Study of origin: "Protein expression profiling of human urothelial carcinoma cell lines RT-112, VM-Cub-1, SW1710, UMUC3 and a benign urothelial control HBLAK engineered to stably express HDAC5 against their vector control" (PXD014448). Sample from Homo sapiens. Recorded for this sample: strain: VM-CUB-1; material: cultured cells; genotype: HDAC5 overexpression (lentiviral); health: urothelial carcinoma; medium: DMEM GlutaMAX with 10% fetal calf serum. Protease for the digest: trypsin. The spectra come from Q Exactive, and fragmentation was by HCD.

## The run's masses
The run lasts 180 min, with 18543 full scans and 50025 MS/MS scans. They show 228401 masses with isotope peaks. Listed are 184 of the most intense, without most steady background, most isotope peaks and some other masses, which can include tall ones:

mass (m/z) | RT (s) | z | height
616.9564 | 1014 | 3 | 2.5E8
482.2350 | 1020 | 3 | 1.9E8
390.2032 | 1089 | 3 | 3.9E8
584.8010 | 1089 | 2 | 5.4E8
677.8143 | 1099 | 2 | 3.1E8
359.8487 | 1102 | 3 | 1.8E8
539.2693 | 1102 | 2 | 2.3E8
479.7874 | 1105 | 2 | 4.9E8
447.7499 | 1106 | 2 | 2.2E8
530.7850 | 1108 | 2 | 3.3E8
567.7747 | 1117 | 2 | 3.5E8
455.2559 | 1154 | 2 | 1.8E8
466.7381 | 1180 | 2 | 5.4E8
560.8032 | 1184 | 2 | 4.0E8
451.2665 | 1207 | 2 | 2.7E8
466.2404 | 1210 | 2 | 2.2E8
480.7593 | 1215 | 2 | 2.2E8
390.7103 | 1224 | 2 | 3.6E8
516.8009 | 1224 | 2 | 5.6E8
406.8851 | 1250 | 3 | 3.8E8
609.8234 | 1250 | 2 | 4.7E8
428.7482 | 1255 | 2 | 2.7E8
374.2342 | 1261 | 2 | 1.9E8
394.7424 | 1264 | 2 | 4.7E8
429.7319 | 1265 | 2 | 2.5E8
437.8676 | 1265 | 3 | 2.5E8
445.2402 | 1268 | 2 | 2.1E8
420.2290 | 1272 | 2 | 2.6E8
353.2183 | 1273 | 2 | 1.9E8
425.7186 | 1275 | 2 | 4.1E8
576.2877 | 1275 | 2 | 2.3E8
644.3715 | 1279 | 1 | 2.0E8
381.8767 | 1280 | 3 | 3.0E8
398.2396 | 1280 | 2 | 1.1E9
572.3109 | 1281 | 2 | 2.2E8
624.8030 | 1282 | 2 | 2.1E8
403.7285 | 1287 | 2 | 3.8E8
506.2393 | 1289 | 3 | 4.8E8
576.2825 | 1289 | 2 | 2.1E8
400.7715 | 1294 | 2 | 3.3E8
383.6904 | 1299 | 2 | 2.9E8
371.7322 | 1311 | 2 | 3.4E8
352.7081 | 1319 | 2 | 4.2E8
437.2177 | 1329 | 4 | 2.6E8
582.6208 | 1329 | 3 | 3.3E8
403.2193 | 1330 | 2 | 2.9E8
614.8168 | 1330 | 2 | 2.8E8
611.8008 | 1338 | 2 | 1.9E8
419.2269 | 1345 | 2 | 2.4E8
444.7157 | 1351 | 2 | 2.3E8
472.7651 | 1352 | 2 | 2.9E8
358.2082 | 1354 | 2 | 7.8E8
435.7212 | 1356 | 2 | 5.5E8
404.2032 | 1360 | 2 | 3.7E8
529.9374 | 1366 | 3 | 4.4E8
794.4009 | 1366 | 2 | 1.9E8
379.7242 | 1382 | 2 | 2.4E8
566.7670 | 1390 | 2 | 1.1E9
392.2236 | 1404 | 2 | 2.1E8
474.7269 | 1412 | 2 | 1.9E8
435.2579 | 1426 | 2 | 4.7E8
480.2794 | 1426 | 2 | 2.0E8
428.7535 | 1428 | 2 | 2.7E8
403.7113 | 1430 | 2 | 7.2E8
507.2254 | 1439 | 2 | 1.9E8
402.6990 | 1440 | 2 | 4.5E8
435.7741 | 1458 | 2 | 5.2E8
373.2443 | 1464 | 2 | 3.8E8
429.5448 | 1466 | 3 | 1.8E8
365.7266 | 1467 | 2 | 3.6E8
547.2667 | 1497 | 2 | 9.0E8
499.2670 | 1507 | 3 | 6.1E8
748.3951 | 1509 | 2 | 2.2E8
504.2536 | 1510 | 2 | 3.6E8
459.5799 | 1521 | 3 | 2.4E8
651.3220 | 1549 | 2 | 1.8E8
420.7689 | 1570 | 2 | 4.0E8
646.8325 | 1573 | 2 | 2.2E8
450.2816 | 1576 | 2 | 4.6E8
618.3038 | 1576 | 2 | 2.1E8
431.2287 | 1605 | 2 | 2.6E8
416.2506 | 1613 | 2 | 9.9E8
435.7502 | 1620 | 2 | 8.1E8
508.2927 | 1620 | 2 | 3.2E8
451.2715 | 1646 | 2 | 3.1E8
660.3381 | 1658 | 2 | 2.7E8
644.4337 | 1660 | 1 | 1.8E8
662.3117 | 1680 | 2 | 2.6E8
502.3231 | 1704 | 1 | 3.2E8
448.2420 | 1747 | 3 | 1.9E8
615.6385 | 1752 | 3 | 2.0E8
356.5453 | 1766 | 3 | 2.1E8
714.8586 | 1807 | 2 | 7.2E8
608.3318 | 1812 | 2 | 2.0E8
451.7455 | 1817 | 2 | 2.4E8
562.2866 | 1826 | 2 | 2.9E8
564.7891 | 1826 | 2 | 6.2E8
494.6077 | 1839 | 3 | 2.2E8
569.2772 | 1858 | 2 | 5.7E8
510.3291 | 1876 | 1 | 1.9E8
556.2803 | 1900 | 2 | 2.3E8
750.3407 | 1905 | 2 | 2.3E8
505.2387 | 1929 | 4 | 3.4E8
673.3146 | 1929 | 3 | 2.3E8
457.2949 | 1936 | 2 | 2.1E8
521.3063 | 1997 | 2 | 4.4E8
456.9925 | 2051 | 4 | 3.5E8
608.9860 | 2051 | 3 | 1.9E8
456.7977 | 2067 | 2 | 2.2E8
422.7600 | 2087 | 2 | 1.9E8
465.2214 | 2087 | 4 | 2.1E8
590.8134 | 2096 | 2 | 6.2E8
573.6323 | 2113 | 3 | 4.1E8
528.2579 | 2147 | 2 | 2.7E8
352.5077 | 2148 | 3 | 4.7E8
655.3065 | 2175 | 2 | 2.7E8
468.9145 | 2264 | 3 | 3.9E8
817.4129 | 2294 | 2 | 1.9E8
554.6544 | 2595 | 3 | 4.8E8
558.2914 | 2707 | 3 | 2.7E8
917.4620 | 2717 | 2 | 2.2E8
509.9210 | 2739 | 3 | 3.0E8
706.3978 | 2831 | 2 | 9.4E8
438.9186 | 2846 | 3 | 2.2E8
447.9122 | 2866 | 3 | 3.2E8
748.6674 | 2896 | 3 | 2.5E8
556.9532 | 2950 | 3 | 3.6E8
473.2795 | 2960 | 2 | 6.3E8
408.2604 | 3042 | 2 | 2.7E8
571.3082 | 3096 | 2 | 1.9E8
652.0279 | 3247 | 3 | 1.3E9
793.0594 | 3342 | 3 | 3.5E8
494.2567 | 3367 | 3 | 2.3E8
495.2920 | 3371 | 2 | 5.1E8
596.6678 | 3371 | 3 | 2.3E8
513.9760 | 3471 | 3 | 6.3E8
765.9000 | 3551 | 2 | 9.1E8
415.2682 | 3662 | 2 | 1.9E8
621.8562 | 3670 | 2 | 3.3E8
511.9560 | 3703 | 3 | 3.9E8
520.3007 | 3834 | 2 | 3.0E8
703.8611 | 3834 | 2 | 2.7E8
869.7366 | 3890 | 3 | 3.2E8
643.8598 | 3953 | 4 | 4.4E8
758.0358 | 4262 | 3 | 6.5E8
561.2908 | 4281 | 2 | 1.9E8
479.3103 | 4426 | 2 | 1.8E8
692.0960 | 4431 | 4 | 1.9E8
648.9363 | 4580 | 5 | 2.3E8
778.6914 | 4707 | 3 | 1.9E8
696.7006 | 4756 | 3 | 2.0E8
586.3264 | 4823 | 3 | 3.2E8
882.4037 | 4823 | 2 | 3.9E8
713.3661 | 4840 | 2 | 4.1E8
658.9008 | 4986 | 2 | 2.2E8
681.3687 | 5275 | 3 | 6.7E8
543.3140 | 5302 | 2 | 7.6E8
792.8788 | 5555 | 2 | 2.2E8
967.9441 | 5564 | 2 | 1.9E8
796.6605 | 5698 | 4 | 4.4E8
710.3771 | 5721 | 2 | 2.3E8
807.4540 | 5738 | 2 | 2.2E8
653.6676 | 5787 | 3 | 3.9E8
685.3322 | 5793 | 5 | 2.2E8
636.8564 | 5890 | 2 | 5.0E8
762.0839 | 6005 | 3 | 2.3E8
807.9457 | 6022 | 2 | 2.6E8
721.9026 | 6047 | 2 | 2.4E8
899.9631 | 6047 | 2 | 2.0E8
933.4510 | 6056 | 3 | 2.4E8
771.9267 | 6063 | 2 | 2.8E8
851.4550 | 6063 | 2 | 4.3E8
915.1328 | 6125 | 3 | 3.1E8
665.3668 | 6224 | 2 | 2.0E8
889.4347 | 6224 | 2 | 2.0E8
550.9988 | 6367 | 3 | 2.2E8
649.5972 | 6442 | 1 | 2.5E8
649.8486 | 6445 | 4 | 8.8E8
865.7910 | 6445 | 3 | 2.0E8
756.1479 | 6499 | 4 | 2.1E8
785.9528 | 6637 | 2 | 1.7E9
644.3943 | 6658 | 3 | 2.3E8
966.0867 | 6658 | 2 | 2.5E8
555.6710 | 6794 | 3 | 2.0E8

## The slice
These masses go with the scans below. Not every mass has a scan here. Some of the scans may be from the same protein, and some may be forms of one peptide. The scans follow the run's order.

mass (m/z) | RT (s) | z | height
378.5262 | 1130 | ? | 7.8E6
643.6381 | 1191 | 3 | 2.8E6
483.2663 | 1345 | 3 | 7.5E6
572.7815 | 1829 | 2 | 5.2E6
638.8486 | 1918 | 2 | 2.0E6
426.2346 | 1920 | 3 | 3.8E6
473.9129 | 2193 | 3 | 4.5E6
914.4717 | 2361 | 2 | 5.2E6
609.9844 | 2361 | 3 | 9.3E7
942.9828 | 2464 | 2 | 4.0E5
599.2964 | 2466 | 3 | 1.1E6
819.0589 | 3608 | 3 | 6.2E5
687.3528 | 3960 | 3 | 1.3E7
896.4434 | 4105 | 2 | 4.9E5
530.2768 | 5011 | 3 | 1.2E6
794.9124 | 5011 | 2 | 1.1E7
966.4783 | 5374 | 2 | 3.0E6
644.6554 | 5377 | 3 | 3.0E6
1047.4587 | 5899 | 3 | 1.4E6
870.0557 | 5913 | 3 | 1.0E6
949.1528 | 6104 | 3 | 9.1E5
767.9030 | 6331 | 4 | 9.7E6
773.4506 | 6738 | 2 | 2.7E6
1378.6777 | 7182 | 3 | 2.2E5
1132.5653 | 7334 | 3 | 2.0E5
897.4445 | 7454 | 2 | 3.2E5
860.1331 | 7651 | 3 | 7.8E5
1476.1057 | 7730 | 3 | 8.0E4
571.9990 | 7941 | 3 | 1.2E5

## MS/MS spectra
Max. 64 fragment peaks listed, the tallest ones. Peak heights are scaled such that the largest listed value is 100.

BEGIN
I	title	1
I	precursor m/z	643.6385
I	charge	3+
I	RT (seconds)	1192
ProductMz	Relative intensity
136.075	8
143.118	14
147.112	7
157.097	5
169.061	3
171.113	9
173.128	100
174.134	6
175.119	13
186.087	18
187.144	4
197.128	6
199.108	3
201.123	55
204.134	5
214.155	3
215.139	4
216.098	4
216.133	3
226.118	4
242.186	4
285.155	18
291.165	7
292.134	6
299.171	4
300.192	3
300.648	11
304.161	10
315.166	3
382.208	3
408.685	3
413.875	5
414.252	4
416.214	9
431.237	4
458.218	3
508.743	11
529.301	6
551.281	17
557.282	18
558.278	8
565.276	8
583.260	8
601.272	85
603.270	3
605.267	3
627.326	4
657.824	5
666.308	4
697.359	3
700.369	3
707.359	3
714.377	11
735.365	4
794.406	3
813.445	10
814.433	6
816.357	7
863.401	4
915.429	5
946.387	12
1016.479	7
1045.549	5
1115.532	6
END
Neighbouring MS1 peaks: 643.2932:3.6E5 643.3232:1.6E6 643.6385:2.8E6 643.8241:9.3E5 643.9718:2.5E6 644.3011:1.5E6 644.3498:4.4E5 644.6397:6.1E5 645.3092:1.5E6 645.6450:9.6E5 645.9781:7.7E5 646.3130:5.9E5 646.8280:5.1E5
Peptide call: KDHFRNDTNTQSFYR, 0.60; alternatively something else, 0.40
From: F-box only protein 25 (FBXO25, Q8TCJ0), if the peptide is right
Ions assigned: y1 = 175.119; y7 = 915.429; y7 2+ = 458.218; y8 = 1016.479; y8 2+ = 508.743; b2-H2O = 226.118; a2 = 216.133; Y immonium = 136.075

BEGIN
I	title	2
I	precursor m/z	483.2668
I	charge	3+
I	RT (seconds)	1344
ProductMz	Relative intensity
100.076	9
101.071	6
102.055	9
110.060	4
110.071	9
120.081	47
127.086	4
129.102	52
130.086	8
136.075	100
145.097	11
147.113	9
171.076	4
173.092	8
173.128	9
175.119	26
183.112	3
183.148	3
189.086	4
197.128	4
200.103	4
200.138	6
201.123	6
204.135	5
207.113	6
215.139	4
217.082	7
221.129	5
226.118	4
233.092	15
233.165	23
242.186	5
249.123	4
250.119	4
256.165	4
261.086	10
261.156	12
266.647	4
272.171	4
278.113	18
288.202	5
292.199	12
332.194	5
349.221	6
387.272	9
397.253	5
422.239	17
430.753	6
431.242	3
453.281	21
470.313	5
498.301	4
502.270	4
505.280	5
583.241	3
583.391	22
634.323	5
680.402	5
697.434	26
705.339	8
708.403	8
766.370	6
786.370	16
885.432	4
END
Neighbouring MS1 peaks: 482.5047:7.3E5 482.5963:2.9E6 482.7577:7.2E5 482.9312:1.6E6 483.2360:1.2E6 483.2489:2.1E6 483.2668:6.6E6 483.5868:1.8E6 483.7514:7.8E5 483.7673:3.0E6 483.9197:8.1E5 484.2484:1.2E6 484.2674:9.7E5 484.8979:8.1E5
Peptide call: TLVRLM(ox)C(cam)LAAAGR, 0.65; alternatively LSRALRYYYNK at M+1, 0.10; alternatively something else, 0.25
Different peptides fit this precursor.
From: Probable E3 ubiquitin-protein ligase HERC1 (HERC1, Q15751), if the peptide is right
Ions assigned, assuming the first: y1 = 175.119; b2 = 215.139; b4 = 470.313; b5 = 583.391; b5 2+ = 292.199; b8 2+ = 502.270; b2-H2O = 197.128; b4-NH3 = 453.281

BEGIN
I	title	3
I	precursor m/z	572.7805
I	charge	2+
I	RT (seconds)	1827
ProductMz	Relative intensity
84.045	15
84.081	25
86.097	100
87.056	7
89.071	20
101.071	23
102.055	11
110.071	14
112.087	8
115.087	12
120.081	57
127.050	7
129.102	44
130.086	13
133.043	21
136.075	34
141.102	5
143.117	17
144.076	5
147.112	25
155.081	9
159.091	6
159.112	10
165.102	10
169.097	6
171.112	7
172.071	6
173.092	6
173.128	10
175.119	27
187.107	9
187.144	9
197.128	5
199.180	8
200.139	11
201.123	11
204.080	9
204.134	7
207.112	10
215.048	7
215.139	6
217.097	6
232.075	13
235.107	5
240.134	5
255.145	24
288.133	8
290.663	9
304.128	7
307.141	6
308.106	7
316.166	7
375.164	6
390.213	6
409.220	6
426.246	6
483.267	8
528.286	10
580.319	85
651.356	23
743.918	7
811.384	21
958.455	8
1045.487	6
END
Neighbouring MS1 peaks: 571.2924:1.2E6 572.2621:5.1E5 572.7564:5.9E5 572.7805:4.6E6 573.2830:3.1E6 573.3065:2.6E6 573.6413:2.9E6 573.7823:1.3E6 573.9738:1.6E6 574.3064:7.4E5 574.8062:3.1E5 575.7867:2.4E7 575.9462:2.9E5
Peptide call: VSFC(cam)APGPPGR, 0.99
From: Ribonucleoprotein PTB-binding 1 (RAVER1, Q8IY67)
Ions assigned: y1 = 175.119; y4 = 426.246; y5 = 483.267; y6 = 580.319; y6 2+ = 290.663; y7 = 651.356; y8 = 811.384; y9 = 958.455; y10 = 1045.487; b2 = 187.107; y4-NH3 = 409.220; b2-H2O = 169.097; b3-H2O = 316.166; a2 = 159.112; R-NH3 immonium = 112.087; F immonium = 120.081; C(cam) immonium = 133.043

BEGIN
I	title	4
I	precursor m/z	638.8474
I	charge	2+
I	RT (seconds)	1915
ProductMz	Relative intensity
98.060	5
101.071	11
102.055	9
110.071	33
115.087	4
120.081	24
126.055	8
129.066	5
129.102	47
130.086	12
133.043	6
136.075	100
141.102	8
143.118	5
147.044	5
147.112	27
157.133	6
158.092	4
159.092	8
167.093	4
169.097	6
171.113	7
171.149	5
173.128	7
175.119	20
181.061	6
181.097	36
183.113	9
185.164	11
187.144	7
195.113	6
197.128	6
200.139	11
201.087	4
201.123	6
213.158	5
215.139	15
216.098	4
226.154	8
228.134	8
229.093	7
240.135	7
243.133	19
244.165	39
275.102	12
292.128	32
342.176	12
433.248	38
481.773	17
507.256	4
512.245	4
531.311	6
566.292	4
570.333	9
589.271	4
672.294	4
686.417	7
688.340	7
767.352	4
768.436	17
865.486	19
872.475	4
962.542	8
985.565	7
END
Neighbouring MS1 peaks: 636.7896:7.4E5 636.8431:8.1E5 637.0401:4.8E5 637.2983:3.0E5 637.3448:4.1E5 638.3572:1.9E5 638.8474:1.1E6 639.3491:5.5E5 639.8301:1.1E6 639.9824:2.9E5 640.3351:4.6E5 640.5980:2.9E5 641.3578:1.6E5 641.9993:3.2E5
Peptide call: YQINNISTVPK, 0.99
From: Tight junction protein 1 (TJP1, Q07157)
Ions assigned: y1 = 147.112; y2 = 244.165; y5 = 531.311; y8 = 872.475; y9 = 985.565; b2 = 292.128; y1-H2O = 129.102; y1-NH3 = 130.086; y2-H2O = 226.154; b2-NH3 = 275.102; internal INN = 342.176; Q immonium = 101.071; Y immonium = 136.075

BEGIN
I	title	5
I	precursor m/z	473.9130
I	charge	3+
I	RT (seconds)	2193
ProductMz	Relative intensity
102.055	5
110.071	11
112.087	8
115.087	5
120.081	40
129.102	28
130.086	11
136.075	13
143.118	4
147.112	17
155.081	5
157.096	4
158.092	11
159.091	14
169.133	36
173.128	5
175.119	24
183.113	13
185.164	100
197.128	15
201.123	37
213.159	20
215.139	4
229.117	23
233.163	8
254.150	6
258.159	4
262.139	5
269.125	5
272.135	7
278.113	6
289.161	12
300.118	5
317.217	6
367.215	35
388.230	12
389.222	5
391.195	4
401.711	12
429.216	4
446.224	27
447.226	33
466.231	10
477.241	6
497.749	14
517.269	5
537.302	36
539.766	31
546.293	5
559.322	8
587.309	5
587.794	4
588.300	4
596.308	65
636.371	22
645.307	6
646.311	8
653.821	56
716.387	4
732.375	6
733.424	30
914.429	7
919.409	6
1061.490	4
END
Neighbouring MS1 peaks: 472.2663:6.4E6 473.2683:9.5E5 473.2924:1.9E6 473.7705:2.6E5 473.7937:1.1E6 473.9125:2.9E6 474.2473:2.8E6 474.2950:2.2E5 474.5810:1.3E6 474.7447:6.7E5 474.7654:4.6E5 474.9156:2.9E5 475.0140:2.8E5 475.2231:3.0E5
Peptide call: IDLFEREEVGGR, 0.99
From: Prenylcysteine oxidase 1 (PCYOX1, Q9UHG3)
Ions assigned: y1 = 175.119; y3 = 289.161; y4 = 388.230; y5 = 517.269; y6 = 646.311; y7 2+ = 401.711; y8 2+ = 466.231; y9 2+ = 539.766; y10 2+ = 596.308; y11 2+ = 653.821; b2 = 229.117; y1-NH3 = 158.092; y3-NH3 = 272.135; y8-NH3 = 914.429; y9-NH3 = 1061.490; y10-NH3 2+ = 587.794; y11-NH3 2+ = 645.307; a2 = 201.123; E immonium = 102.055; R-NH3 immonium = 112.087; F immonium = 120.081; y10-NH3 2+ isotope = 588.300
Likely also present: LVPVGYGIK [z=2] - y1 = 147.112; b2 = 213.159; y3 = 317.217; y5 = 537.302; y6 = 636.371; y7 = 733.424

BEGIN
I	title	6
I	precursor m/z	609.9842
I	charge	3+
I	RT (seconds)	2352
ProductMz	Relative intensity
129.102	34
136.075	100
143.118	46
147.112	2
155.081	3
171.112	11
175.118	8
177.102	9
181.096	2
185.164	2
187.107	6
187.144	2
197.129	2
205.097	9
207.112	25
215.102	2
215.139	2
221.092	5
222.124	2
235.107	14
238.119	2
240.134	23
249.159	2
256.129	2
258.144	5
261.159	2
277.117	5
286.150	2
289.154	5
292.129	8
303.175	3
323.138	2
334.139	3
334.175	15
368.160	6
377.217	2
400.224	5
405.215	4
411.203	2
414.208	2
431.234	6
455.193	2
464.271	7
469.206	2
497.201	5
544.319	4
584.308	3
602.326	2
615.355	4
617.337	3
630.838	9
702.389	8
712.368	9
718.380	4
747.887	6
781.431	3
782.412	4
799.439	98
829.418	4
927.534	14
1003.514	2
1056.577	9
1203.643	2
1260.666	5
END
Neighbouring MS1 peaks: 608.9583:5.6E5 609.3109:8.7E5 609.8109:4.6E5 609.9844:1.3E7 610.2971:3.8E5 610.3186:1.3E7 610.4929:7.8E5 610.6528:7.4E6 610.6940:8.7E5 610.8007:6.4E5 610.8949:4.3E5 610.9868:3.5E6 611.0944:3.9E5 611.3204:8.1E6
Peptide call: GIYAYGFEKPSAIQQR, 0.99
From: Eukaryotic initiation factor 4A-I (EIF4A1, P60842) (or a close relative)
Ions assigned: y1 = 175.118; y2 = 303.175; y3 = 431.234; y4 = 544.319; y5 = 615.355; y6 = 702.389; y7 = 799.439; y7 2+ = 400.224; y8 = 927.534; y8 2+ = 464.271; y9 = 1056.577; y10 = 1203.643; y10 2+ = 602.326; y11 = 1260.666; y11 2+ = 630.838; y12 2+ = 712.368; y13 2+ = 747.887; y14 2+ = 829.418; b2 = 171.112; b3 = 334.175; b4 = 405.215; y2-NH3 = 286.150; y3-NH3 = 414.208; y7-H2O = 781.431; y7-NH3 = 782.412; a2 = 143.118; a4 = 377.217; internal GF-CO = 177.102; internal GF = 205.097; internal YA-CO = 207.112; internal YG = 221.092; internal YA = 235.107; internal PSA-H2O = 238.119; internal EK-H2O = 240.134; internal PSA = 256.129; internal EK = 258.144; internal FE = 277.117; internal AYG = 292.129; internal GFE = 334.139; internal YGF = 368.160; internal YAYG = 455.193; internal YGFE = 497.201; Y immonium = 136.075

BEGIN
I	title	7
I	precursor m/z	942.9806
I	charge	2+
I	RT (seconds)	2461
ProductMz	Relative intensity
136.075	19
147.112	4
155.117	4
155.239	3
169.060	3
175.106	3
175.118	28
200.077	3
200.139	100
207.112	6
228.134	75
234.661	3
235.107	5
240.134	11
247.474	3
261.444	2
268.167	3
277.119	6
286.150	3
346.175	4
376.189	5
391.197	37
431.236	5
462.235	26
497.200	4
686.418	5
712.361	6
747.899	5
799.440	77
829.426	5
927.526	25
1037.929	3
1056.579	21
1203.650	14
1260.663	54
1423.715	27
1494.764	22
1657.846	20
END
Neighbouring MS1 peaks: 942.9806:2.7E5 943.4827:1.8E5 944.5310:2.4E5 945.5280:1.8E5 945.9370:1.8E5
Against scan 6, this peptide measures about 57.02 Da heavier. The peaks in common include scan 6's y7, y8, y9, y10, y11, y12 2+, y13 2+ and y14 2+. Shifted by that mass: that scan's b2 to 228.134, b3 to 391.197, b4 to 462.235.
Peptide call: (cam)-GIYAYGFEKPSAIQQR, 0.70; alternatively something else, 0.30
From: Eukaryotic initiation factor 4A-I (EIF4A1, P60842) (or a close relative), if the peptide is right
Ions assigned: y1 = 175.118; y3 = 431.236; y7 = 799.440; y8 = 927.526; y9 = 1056.579; y10 = 1203.650; y11 = 1260.663; y12 = 1423.715; y12 2+ = 712.361; y13 = 1494.764; y13 2+ = 747.899; y14 = 1657.846; y14 2+ = 829.426; b2 = 228.134; b3 = 391.197; b4 = 462.235; y2-NH3 = 286.150; a2 = 200.139; internal YA-CO = 207.112; internal YA = 235.107; internal FE = 277.119; internal YGFE = 497.200; Y immonium = 136.075

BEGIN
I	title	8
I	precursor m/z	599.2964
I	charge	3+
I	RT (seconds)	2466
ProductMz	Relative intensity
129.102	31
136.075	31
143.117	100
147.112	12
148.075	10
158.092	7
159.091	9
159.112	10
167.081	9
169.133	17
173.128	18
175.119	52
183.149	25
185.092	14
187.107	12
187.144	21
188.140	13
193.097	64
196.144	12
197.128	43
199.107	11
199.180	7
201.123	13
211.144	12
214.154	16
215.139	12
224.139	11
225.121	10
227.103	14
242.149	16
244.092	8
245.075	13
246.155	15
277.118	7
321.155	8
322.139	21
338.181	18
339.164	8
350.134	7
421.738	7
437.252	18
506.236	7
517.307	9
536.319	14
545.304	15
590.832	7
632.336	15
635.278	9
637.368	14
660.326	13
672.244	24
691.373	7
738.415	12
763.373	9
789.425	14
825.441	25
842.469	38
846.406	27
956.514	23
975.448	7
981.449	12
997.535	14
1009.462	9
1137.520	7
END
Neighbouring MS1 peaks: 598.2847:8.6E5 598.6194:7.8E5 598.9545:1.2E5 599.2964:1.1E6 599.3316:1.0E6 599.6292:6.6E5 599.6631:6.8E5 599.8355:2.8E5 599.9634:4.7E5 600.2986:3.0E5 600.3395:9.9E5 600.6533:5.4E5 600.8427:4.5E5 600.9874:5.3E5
Peptide call: VSPESNEDISTTVVYR, 0.99
From: Isoform 3 of Glutaminase kidney isoform, mitochondrial (GLS, O94925-3)
Ions assigned: y1 = 175.119; y2 = 338.181; y3 = 437.252; y4 = 536.319; y5 = 637.368; y6 = 738.415; y7 = 825.441; b2 = 187.107; y1-NH3 = 158.092; y2-NH3 = 321.155; a2 = 159.112; internal PESNED = 672.244; Y immonium = 136.075

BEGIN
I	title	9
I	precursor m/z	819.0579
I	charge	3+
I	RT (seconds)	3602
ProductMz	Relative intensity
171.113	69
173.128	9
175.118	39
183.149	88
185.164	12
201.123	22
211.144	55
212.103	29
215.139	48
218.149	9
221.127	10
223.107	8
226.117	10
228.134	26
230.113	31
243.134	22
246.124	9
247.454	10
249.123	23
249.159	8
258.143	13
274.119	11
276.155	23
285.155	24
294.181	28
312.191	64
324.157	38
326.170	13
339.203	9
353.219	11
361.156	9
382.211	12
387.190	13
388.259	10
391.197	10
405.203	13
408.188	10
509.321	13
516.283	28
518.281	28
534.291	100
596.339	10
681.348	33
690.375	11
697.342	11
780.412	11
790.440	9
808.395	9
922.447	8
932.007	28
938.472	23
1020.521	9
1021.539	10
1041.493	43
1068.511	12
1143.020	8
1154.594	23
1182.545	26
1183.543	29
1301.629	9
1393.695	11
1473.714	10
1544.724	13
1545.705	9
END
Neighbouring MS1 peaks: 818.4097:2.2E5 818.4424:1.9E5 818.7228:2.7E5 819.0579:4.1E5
Peptide call: VAGTASGTQHAGDFIC(cam)TVYLEEK at M+1, 0.65; alternatively VAGTASGTQ(deam)HAGDFIC(cam)TVYLEEK, 0.20
A deamidated peptide is hard to tell from a heavier isotope of the unmodified one.
From: Arf-GAP with Rho-GAP domain, ANK repeat and PH domain-containing protein 1 (ARAP1, Q96P48)
Ions assigned, assuming the first: y2 = 276.155; y3 = 405.203; y4 = 518.281; y5 = 681.348; y6 = 780.412; y8 = 1041.493; y9 = 1154.594; y10 = 1301.629; y12 = 1473.714; y13 = 1544.724; b2 = 171.113; b3 = 228.134; y2-H2O = 258.143; y3-H2O = 387.190; b5-H2O = 382.211; internal AGT-H2O = 212.103; internal AGT = 230.113; internal C(cam)TV = 361.156

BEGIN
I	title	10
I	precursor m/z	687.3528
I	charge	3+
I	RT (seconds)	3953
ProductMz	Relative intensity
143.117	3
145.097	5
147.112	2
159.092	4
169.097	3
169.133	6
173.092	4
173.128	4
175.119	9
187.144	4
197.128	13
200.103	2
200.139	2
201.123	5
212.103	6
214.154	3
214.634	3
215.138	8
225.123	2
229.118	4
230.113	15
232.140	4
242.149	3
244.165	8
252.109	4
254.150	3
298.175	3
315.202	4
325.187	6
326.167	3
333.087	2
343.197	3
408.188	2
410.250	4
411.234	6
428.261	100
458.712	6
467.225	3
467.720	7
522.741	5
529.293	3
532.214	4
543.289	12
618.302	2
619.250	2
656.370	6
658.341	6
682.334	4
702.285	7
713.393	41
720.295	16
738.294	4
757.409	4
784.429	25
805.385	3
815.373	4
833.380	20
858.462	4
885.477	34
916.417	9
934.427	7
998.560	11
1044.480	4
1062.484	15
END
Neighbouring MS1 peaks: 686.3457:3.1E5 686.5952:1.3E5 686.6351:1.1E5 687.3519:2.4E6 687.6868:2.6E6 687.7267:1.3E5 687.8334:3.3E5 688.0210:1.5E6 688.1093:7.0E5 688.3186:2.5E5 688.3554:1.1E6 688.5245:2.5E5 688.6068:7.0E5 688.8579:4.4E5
Peptide call: KAC(cam)GDSTLTQITAGLDPVGR, 0.99
From: Guanine nucleotide-binding protein G(I)/G(S)/G(T) subunit beta-2 (GNB2, P62879)
Ions assigned: y1 = 175.119; y2 = 232.140; y4 = 428.261; y4 2+ = 214.634; y5 = 543.289; y6 = 656.370; y7 = 713.393; y8 = 784.429; y9 = 885.477; y10 = 998.560; b2 = 200.139; b5 = 532.214; b6 = 619.250; b7 = 720.295; b8 = 833.380; b9 = 934.427; b9 2+ = 467.720; b10 = 1062.484; y4-H2O = 410.250; y4-NH3 = 411.234; b7-H2O = 702.285; b8-H2O = 815.373; b8-H2O 2+ = 408.188; b9-H2O = 916.417; b9-H2O 2+ = 458.712; b10-H2O = 1044.480; b10-H2O 2+ = 522.741; a8 = 805.385; internal TA-CO = 145.097; internal PV-CO = 169.133; internal TA = 173.092; internal TL-CO = 187.144; internal PV = 197.128; internal LD-CO = 201.123; internal TQ-H2O = 212.103; internal QI-CO = 214.154; internal TL = 215.138; internal LD = 229.118; internal TQ = 230.113; internal QI = 242.149; internal PVG = 254.150; internal LTQ-H2O = 325.187; internal C(cam)GD = 333.087; internal LTQ = 343.197

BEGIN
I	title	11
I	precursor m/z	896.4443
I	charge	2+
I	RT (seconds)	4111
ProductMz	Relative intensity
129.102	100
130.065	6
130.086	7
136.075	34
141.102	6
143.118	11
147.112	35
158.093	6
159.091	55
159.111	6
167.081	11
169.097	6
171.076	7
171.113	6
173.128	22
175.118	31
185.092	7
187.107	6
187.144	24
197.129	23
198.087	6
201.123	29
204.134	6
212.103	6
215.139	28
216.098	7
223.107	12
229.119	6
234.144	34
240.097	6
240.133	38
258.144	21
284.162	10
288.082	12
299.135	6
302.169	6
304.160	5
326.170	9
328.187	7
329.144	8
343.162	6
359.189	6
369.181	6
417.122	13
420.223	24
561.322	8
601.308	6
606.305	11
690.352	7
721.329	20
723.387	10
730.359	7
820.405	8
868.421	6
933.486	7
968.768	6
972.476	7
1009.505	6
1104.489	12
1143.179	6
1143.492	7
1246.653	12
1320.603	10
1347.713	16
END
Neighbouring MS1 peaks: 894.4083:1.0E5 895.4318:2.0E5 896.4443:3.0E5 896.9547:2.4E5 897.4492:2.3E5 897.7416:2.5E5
Peptide call: LTEKEEEIVDWWSK, 0.99
From: Myoferlin (MYOF, Q9NZM1)
Ions assigned: y1 = 147.112; y2 = 234.144; y3 = 420.223; y4 = 606.305; y5 = 721.329; y6 = 820.405; y7 = 933.486; y10 = 1320.603; b2 = 215.139; b5 = 601.308; b6 = 730.359; b8 = 972.476; y1-H2O = 129.102; y1-NH3 = 130.086; b2-H2O = 197.129; b3-H2O = 326.170; a2 = 187.144; internal IVD = 328.187; W immonium = 159.091

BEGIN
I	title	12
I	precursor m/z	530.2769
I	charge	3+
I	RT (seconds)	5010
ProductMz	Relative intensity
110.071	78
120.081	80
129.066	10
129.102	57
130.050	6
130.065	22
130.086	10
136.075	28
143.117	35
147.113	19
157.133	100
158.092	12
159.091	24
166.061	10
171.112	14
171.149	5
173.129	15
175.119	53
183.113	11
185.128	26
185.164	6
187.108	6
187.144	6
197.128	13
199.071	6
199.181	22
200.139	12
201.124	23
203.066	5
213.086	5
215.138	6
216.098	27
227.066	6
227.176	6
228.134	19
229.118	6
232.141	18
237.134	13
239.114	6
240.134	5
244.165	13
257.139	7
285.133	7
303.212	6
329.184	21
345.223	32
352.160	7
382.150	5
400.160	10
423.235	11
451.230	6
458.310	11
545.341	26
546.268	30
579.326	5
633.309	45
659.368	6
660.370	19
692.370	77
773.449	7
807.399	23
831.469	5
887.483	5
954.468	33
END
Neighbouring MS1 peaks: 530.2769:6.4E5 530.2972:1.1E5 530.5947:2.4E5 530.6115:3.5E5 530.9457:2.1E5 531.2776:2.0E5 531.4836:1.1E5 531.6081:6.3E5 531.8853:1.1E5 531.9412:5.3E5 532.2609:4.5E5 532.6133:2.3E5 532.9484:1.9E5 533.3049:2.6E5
Peptide call: (ac)-SDSEKLNLDSIIGR, 0.99
From: Serine/threonine-protein phosphatase PP1-alpha catalytic subunit (PPP1CA, P62136)
Ions assigned: y1 = 175.119; y2 = 232.141; y3 = 345.223; y4 = 458.310; y5 = 545.341; y6 = 660.370; y7 = 773.449; y8 = 887.483; b1 = 130.050; y1-NH3 = 158.092; b2-H2O = 227.066

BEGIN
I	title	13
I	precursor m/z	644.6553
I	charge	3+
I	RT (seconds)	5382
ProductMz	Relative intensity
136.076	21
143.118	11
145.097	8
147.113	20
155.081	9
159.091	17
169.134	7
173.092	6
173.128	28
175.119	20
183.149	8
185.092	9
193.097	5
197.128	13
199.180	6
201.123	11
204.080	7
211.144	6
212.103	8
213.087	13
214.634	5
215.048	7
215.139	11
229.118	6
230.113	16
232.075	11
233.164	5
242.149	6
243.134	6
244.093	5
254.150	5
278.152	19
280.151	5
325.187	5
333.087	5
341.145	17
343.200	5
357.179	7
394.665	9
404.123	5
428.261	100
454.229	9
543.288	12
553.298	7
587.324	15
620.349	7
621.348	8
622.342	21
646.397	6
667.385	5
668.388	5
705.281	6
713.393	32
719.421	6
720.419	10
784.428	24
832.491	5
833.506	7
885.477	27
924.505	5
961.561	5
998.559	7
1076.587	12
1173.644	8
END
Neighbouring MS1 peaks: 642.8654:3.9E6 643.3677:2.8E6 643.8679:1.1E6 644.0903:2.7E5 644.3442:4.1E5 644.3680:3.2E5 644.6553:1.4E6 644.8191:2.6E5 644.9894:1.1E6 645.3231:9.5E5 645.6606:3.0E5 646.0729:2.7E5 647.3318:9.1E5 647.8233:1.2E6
Compared with scan 10, this peptide measures about 128.09 Da lighter. Recurring here: that scan's y1, y4, y4 2+, y5, y7, y8, y9 and y10. Moved by the same mass: that scan's b5 to 404.123 (b4 here), b8 to 705.281 (b7 here).
Peptide call: AC(cam)GDSTLTQITAGLDPVGR, 0.99
From: Guanine nucleotide-binding protein G(I)/G(S)/G(T) subunit beta-2 (GNB2, P62879)
Ions assigned: y1 = 175.119; y4 = 428.261; y4 2+ = 214.634; y5 = 543.288; y7 = 713.393; y8 = 784.428; y9 = 885.477; y10 = 998.559; b2 = 232.075; b4 = 404.123; b7 = 705.281; a2 = 204.080; internal TAG-H2O = 212.103; internal TAG = 230.113; internal AGL = 242.149; internal PVG = 254.150; internal LTQ-H2O = 325.187; internal C(cam)GD = 333.087; internal LTQ = 343.200; internal AGLD = 357.179

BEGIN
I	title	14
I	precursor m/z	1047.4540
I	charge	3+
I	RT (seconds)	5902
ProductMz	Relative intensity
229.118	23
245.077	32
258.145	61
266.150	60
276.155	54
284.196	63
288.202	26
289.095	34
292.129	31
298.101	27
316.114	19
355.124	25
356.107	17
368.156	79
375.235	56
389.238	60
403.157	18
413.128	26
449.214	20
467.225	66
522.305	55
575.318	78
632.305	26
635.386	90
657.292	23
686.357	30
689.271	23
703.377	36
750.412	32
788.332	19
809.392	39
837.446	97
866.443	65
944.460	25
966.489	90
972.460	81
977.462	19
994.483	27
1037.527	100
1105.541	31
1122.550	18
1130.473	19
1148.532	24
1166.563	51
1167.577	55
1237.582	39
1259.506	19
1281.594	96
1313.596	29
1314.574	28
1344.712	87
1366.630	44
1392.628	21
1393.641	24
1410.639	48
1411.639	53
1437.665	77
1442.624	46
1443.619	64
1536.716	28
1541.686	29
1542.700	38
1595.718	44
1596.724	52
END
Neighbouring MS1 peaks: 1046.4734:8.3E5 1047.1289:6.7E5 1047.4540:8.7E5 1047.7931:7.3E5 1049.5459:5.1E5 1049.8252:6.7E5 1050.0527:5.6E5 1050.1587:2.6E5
Peptide call: SNPSVFLC(cam)QC(cam)SC(cam)YVAEDQQYQWLEK at M+1, 0.70; alternatively SNPSVFLC(cam)Q(deam)C(cam)SC(cam)YVAEDQQYQWLEK, 0.25
A deamidated peptide is hard to tell from a heavier isotope of the unmodified one.
From: Proteasome assembly chaperone 1 (PSMG1, O95456)
Ions assigned, assuming the first: y2 = 276.155; y3 = 389.238; y4 = 575.318; y5 = 703.377; y6 = 866.443; y7 = 994.483; y8 = 1122.550; y9 = 1237.582; y10 = 1366.630; y11 = 1437.665; y12 = 1536.716; b6 = 632.305; y2-H2O = 258.145; y5-NH3 = 686.357; y7-NH3 = 977.462; y8-NH3 = 1105.541; b4-H2O = 368.156; b5-H2O = 467.225; internal AED-H2O = 298.101; internal AED = 316.114

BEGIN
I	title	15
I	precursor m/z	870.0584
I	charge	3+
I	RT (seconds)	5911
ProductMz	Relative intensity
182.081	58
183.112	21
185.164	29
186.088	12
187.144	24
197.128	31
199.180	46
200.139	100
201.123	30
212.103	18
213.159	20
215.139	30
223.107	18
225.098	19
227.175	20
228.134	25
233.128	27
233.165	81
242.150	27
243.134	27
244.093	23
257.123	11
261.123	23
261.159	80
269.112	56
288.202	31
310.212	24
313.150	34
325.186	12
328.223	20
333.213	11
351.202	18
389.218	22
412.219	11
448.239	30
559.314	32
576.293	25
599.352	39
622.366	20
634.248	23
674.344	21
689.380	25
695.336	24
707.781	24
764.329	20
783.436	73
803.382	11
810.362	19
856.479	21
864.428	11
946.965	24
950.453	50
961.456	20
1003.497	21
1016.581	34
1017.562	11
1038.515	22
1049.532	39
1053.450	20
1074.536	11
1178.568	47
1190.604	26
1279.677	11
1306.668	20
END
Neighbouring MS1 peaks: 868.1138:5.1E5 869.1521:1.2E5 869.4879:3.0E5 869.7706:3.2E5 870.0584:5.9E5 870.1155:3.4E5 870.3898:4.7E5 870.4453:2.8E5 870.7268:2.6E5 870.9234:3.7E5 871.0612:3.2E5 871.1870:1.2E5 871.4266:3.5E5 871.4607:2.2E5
Peptide call: SHELDIDENPASDFDDSGSLLGFK, 0.90
From: Trimethylguanosine synthase (TGS1, Q96RS0)
Ions assigned: y3 = 351.202; y10 = 1038.515; b2 = 225.098; b6 = 695.336; b7 = 810.362; b9 = 1053.450

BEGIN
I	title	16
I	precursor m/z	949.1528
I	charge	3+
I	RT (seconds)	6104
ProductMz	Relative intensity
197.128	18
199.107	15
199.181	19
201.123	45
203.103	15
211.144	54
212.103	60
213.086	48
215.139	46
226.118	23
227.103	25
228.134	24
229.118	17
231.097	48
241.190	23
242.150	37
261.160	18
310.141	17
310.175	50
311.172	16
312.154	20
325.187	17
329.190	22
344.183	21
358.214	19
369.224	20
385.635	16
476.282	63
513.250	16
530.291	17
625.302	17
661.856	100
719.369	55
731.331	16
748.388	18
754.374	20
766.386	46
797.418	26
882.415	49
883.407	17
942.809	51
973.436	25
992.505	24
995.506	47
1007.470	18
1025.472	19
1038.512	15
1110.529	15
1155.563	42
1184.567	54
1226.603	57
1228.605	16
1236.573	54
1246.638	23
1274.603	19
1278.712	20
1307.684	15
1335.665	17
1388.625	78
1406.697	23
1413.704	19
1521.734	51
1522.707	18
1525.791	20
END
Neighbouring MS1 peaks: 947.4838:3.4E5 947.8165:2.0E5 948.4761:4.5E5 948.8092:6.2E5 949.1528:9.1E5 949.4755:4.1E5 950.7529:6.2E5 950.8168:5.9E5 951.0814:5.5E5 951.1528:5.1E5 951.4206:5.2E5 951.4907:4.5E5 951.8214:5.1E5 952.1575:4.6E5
Peptide call: RDYLLLVMEGTDDGRLLEYDTVTR at M+2, 0.60; alternatively something else, 0.40
From: Adipocyte plasma membrane-associated protein (APMAP, Q9HDC9), if the peptide is right
Ions assigned: y4 = 476.282; y6 = 754.374; y7 = 883.407; y11 2+ = 661.856; y12 2+ = 719.369; b12 = 1406.697; b13 = 1521.734; b20 2+ = 1184.567; y23-NH3 2+ = 1335.665; prec-NH3 3+ = 942.809

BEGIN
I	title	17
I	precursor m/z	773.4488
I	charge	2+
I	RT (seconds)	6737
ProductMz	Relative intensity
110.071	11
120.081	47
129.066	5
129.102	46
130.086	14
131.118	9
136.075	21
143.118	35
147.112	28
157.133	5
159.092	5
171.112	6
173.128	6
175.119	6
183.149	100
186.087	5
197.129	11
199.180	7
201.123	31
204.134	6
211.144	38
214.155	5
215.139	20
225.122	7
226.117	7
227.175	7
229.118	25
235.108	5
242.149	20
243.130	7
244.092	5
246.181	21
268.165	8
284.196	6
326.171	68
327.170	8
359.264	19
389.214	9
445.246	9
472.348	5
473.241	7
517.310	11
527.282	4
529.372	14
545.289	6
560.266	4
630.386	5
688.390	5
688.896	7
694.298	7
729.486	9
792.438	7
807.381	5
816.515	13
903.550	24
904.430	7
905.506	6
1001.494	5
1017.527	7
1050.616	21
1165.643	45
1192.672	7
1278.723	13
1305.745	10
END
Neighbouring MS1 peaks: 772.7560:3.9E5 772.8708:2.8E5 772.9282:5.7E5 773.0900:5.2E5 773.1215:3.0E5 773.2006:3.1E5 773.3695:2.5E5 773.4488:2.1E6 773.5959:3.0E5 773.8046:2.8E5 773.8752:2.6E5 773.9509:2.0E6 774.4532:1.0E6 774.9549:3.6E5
Peptide call: GIPLDFSSSLGIIVK, 0.99
From: Myoferlin (MYOF, Q9NZM1)
Ions assigned: y1 = 147.112; y2 = 246.181; y3 = 359.264; y4 = 472.348; y5 = 529.372; y7 = 729.486; y8 = 816.515; y9 = 903.550; y10 = 1050.616; y11 = 1165.643; y12 = 1278.723; y13 2+ = 688.390; b2 = 171.112; b3 = 268.165; b9 = 904.430; b10 = 1017.527; y1-H2O = 129.102; y1-NH3 = 130.086; a2 = 143.118; internal LGI = 284.196; internal PLD = 326.171; internal PLDF = 473.241; internal PLDFS = 560.266; F immonium = 120.081; y13 2+ isotope = 688.896

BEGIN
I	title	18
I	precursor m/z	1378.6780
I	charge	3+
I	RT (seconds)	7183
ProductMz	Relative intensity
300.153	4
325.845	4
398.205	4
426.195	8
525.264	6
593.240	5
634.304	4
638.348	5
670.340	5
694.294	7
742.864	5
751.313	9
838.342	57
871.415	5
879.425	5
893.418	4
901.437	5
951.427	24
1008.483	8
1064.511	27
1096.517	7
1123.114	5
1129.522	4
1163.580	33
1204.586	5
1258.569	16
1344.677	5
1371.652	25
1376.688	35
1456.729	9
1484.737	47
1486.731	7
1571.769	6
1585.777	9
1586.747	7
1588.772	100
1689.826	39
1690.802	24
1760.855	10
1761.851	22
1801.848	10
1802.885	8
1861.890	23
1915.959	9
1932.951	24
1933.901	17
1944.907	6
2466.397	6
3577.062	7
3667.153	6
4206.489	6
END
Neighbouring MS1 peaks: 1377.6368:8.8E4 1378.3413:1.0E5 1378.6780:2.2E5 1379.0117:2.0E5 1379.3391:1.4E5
Peptide call: DRFPYLSESYLITTDAAGSIATATPDGGVVLISGTGSNC(cam)R at M+1, 0.99
From: N-acetyl-D-glucosamine kinase (NAGK, Q9UJ70)
Ions assigned: y5 = 593.240; y6 = 694.294; y7 = 751.313; y8 = 838.342; y9 = 951.427; y10 = 1064.511; y11 = 1163.580; y14 = 1376.688; y16 = 1588.772; y17 = 1689.826; y18 = 1760.855; y19 = 1861.890; y20 = 1932.951; b7 = 879.425; b8 = 1008.483; b10 = 1258.569; b11 = 1371.652; b12 = 1484.737; b12 2+ = 742.864; b13 = 1585.777; b15 = 1801.848; b15 2+ = 901.437; y16-NH3 = 1571.769; b35-H2O 2+ = 1761.851; internal PDGGV = 426.195; internal PDGGVV = 525.264

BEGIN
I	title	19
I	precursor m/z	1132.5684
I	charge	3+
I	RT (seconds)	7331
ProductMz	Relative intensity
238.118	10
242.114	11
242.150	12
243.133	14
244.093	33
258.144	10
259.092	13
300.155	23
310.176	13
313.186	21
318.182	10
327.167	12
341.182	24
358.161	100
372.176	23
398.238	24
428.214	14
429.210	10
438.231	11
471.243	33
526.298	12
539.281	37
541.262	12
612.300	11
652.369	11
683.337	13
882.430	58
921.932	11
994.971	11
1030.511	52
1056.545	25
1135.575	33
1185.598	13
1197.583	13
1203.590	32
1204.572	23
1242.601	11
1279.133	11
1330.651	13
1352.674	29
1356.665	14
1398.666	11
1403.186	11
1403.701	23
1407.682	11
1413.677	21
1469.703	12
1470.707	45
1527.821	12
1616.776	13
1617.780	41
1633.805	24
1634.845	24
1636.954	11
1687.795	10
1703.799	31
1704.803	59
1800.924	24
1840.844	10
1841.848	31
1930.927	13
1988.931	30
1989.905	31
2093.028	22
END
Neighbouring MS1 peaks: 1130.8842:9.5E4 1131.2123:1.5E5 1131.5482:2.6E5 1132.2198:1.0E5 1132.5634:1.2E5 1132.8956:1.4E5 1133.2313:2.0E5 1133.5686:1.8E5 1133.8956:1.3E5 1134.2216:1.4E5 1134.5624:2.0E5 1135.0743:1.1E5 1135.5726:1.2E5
Peptide call: VEEILEQADYLYESGETEKLYQLLTQYK, 0.90
From: Regulator of microtubule dynamics protein 1 (RMDN1, Q96DB5)
Ions assigned: y2 = 310.176; y3 = 438.231; y4 = 539.281; y5 = 652.369; y12 = 1527.821; y15 = 1800.924; y17 = 2093.028; y20 2+ = 1242.601; b3 = 358.161; b4 = 471.243; b25-H2O 2+ = 1470.707; b27-NH3 2+ = 1616.776; internal EEI = 372.176

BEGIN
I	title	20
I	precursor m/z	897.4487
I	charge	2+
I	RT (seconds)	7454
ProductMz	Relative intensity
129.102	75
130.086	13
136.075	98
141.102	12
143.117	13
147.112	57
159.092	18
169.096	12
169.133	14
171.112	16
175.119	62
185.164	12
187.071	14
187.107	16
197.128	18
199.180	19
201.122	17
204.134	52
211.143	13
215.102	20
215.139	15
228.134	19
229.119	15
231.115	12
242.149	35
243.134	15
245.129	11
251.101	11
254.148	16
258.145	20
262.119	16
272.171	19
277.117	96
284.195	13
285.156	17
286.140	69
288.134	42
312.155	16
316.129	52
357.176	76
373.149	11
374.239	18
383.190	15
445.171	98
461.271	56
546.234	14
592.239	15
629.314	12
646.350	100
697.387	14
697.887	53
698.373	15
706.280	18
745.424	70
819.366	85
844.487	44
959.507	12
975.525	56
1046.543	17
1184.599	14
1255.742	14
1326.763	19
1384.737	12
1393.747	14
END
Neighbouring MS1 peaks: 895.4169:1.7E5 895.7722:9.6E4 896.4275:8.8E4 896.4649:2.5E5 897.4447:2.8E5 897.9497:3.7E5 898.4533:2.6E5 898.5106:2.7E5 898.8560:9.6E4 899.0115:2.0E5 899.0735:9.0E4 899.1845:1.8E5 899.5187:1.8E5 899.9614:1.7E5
Peptide call: (pyro)-QGFEFNIMVVGQSGLGK, 0.99
From: Septin-9 (SEPTIN9, Q9UHD8)
Ions assigned: y1 = 147.112; y2 = 204.134; y4 = 374.239; y5 = 461.271; y7 = 646.350; y8 = 745.424; y9 = 844.487; y10 = 975.525; b3 = 316.129; b4 = 445.171; b5 = 592.239; b6 = 706.280; b7 = 819.366; y1-H2O = 129.102; y1-NH3 = 130.086; y2-NH3 = 187.107; a3 = 288.134; internal GL-CO = 143.117; internal GL = 171.112; internal NI = 228.134; internal MV = 231.115; internal SGL = 258.145; internal FN = 262.119; internal FE = 277.117; internal VGQ = 285.156

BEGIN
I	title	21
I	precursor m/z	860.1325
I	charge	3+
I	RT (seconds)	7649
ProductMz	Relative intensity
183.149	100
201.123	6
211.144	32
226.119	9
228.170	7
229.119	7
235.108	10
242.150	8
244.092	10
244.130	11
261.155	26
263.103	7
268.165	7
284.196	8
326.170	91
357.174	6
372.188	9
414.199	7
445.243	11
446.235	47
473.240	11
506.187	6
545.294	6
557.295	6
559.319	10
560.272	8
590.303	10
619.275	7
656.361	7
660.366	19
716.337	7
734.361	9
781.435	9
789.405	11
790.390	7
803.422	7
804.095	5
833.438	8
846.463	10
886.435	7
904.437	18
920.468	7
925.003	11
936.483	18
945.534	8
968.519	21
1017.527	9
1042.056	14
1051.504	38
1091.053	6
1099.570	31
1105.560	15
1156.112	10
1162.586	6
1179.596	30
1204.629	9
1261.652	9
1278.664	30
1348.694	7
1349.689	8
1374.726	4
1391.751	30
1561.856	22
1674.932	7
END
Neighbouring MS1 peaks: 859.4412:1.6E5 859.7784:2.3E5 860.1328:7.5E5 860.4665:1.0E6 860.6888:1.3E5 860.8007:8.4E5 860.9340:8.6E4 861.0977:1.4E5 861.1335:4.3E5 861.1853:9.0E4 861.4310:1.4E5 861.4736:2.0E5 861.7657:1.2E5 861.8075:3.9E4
Against scan 17, this peptide measures about 1032.49 Da heavier. Recurring here: scan 17's b3, b9 and b10. Shifted by that mass, divided by the ion's charge: that scan's y1 to 1179.596 (y10 here), y2 to 1278.664 (y11 here), y3 to 1391.751 (y12 here), y5 to 1561.856 (y14 here), y13 2+ to 1204.629 (y22 2+ here).
Peptide call: GIPLDFSSSLGIIVKDFETIGQNK, 0.99
From: Myoferlin (MYOF, Q9NZM1)
Ions assigned: y2 = 261.155; y4 = 446.235; y5 = 559.319; y6 = 660.366; y7 = 789.405; y8 = 936.483; y9 = 1051.504; y10 = 1179.596; y10 2+ = 590.303; y11 = 1278.664; y12 = 1391.751; y14 = 1561.856; y14 2+ = 781.435; y15 = 1674.932; y17 2+ = 925.003; y18 2+ = 968.519; y19 2+ = 1042.056; y20 2+ = 1099.570; y21 2+ = 1156.112; y22 2+ = 1204.629; y22 3+ = 803.422; b3 = 268.165; b9 = 904.437; b10 = 1017.527; y2-NH3 = 244.130; y3-NH3 = 372.188; y12-NH3 = 1374.726; y20-NH3 2+ = 1091.053; b9-H2O = 886.435; internal IP-CO = 183.149; internal SL = 201.123; internal IP = 211.144; internal VK = 228.170; internal LD = 229.119; internal FS = 235.108; internal DF = 263.103; internal LGI = 284.196; internal PLD = 326.170; internal PLDF = 473.240; internal PLDFS = 560.272

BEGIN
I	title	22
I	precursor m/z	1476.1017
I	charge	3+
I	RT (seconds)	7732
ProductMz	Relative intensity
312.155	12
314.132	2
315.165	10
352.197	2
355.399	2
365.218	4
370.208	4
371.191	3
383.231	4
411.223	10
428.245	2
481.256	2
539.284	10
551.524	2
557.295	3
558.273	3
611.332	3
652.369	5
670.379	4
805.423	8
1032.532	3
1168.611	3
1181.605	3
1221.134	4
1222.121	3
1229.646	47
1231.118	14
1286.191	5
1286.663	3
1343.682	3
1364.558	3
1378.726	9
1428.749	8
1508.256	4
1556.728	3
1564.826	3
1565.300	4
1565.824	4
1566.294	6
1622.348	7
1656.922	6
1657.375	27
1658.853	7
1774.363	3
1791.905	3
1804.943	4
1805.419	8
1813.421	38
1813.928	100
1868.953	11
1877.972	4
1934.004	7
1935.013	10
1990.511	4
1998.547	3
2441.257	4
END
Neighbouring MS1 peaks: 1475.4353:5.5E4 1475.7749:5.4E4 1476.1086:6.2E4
Peptide call: ELSVQLQPTDALLC(cam)VAN(deam)LPPSLTQQQFEELVRPFGSLER at M+2, 0.90
From: Ribonucleoprotein PTB-binding 1 (RAVER1, Q8IY67)
Ions assigned: y7 = 805.423; y8 2+ = 481.256; y17 2+ = 1032.532; y21 2+ = 1229.646; y22 2+ = 1286.191; y23 2+ = 1343.682; y25 2+ = 1428.749; y27 2+ = 1565.300; y29 2+ = 1657.375; y32 2+ = 1813.928; y33 2+ = 1877.972; y35 2+ = 1998.547; b5 = 557.295; b6 = 670.379; y21-NH3 = 2441.257; y21-NH3 2+ = 1221.134; y32-H2O 2+ = 1804.943; y32-NH3 2+ = 1805.419; y33-H2O 2+ = 1868.953; b3-H2O = 312.155; b4-H2O = 411.223; b5-H2O = 539.284; b6-H2O = 652.369; internal SVQ = 315.165; internal QLQ = 370.208

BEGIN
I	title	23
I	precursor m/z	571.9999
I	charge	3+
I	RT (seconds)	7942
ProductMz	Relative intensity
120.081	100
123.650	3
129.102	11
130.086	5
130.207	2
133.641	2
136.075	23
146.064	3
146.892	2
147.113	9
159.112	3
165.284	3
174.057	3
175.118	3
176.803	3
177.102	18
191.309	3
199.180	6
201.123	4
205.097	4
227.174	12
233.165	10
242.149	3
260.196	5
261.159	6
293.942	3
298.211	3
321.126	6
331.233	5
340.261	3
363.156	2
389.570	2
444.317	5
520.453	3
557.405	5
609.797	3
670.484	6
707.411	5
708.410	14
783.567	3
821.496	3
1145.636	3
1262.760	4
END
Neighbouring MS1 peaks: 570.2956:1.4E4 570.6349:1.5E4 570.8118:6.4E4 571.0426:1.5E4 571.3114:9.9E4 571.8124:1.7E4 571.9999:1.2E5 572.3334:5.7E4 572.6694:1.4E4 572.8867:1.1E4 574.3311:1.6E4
Peptide call: GFYSVETFLLLLALK, 0.99
From: Serine/threonine-protein phosphatase 4 catalytic subunit (PPP4C, P60510)
Ions assigned: y1 = 147.113; y2 = 260.196; y3 = 331.233; y4 = 444.317; y5 = 557.405; y6 = 670.484; y7 = 783.567; b2 = 205.097; y1-H2O = 129.102; y1-NH3 = 130.086; a2 = 177.102; internal LL-CO = 199.180; internal LL = 227.174; internal FL-CO = 233.165; internal FL = 261.159; internal LLA = 298.211; internal LLL = 340.261; F immonium = 120.081; Y immonium = 136.075

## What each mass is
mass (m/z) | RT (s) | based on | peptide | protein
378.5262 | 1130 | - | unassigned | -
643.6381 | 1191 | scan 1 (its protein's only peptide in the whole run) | KDHFRNDTNTQSFYR (uncertain) | FBXO25, if the peptide is right (rests on one peptide)
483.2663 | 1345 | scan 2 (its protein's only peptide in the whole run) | TLVRLM(ox)C(cam)LAAAGR (uncertain) | HERC1, if the peptide is right (rests on one peptide)
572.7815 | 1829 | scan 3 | VSFC(cam)APGPPGR | RAVER1
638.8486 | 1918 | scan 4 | YQINNISTVPK | TJP1
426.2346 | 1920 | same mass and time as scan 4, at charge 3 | YQINNISTVPK | TJP1
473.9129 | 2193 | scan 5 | IDLFEREEVGGR | PCYOX1
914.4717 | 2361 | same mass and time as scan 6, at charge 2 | GIYAYGFEKPSAIQQR | EIF4A1 (or a close relative)
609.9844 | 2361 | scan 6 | GIYAYGFEKPSAIQQR | EIF4A1 (or a close relative)
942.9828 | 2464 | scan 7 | (cam)-GIYAYGFEKPSAIQQR (uncertain) | EIF4A1 (or a close relative), if the peptide is right
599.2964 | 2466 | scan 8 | VSPESNEDISTTVVYR | GLS
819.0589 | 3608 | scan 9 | VAGTASGTQHAGDFIC(cam)TVYLEEK at M+1 (uncertain) | ARAP1
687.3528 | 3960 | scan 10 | KAC(cam)GDSTLTQITAGLDPVGR | GNB2
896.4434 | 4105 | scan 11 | LTEKEEEIVDWWSK | MYOF
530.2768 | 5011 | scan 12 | (ac)-SDSEKLNLDSIIGR | PPP1CA
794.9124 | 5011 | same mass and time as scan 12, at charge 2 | (ac)-SDSEKLNLDSIIGR | PPP1CA
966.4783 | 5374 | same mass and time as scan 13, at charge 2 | AC(cam)GDSTLTQITAGLDPVGR | GNB2
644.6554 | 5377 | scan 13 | AC(cam)GDSTLTQITAGLDPVGR | GNB2
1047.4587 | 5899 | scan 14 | SNPSVFLC(cam)QC(cam)SC(cam)YVAEDQQYQWLEK at M+1 (uncertain) | PSMG1
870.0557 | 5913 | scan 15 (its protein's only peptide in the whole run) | SHELDIDENPASDFDDSGSLLGFK | TGS1 (rests on one peptide)
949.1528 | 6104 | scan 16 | RDYLLLVMEGTDDGRLLEYDTVTR at M+2 (uncertain) | APMAP, if the peptide is right
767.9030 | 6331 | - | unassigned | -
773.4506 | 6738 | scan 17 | GIPLDFSSSLGIIVK | MYOF
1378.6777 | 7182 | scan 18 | DRFPYLSESYLITTDAAGSIATATPDGGVVLISGTGSNC(cam)R at M+1 | NAGK
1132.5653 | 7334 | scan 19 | VEEILEQADYLYESGETEKLYQLLTQYK | RMDN1
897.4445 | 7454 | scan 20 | (pyro)-QGFEFNIMVVGQSGLGK | SEPTIN9
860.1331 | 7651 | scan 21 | GIPLDFSSSLGIIVKDFETIGQNK | MYOF
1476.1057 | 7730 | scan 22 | ELSVQLQPTDALLC(cam)VAN(deam)LPPSLTQQQFEELVRPFGSLER at M+2 | RAVER1
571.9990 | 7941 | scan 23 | GFYSVETFLLLLALK | PPP4C

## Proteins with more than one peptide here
- Scans 3 and 22: 2 peptides of Ribonucleoprotein PTB-binding 1 (RAVER1, Q8IY67). These scans cover residues 122-160 and 294-304 of its 606 residues.
- Scans 10 and 13: 2 peptides of Guanine nucleotide-binding protein G(I)/G(S)/G(T) subunit beta-2 (GNB2, P62879). These scans cover residues 23-42 of its 340 residues.
- Scans 11, 17 and 21: 3 peptides of Myoferlin (MYOF, Q9NZM1). These scans cover residues 56-79 and 1443-1456 of its 2061 residues.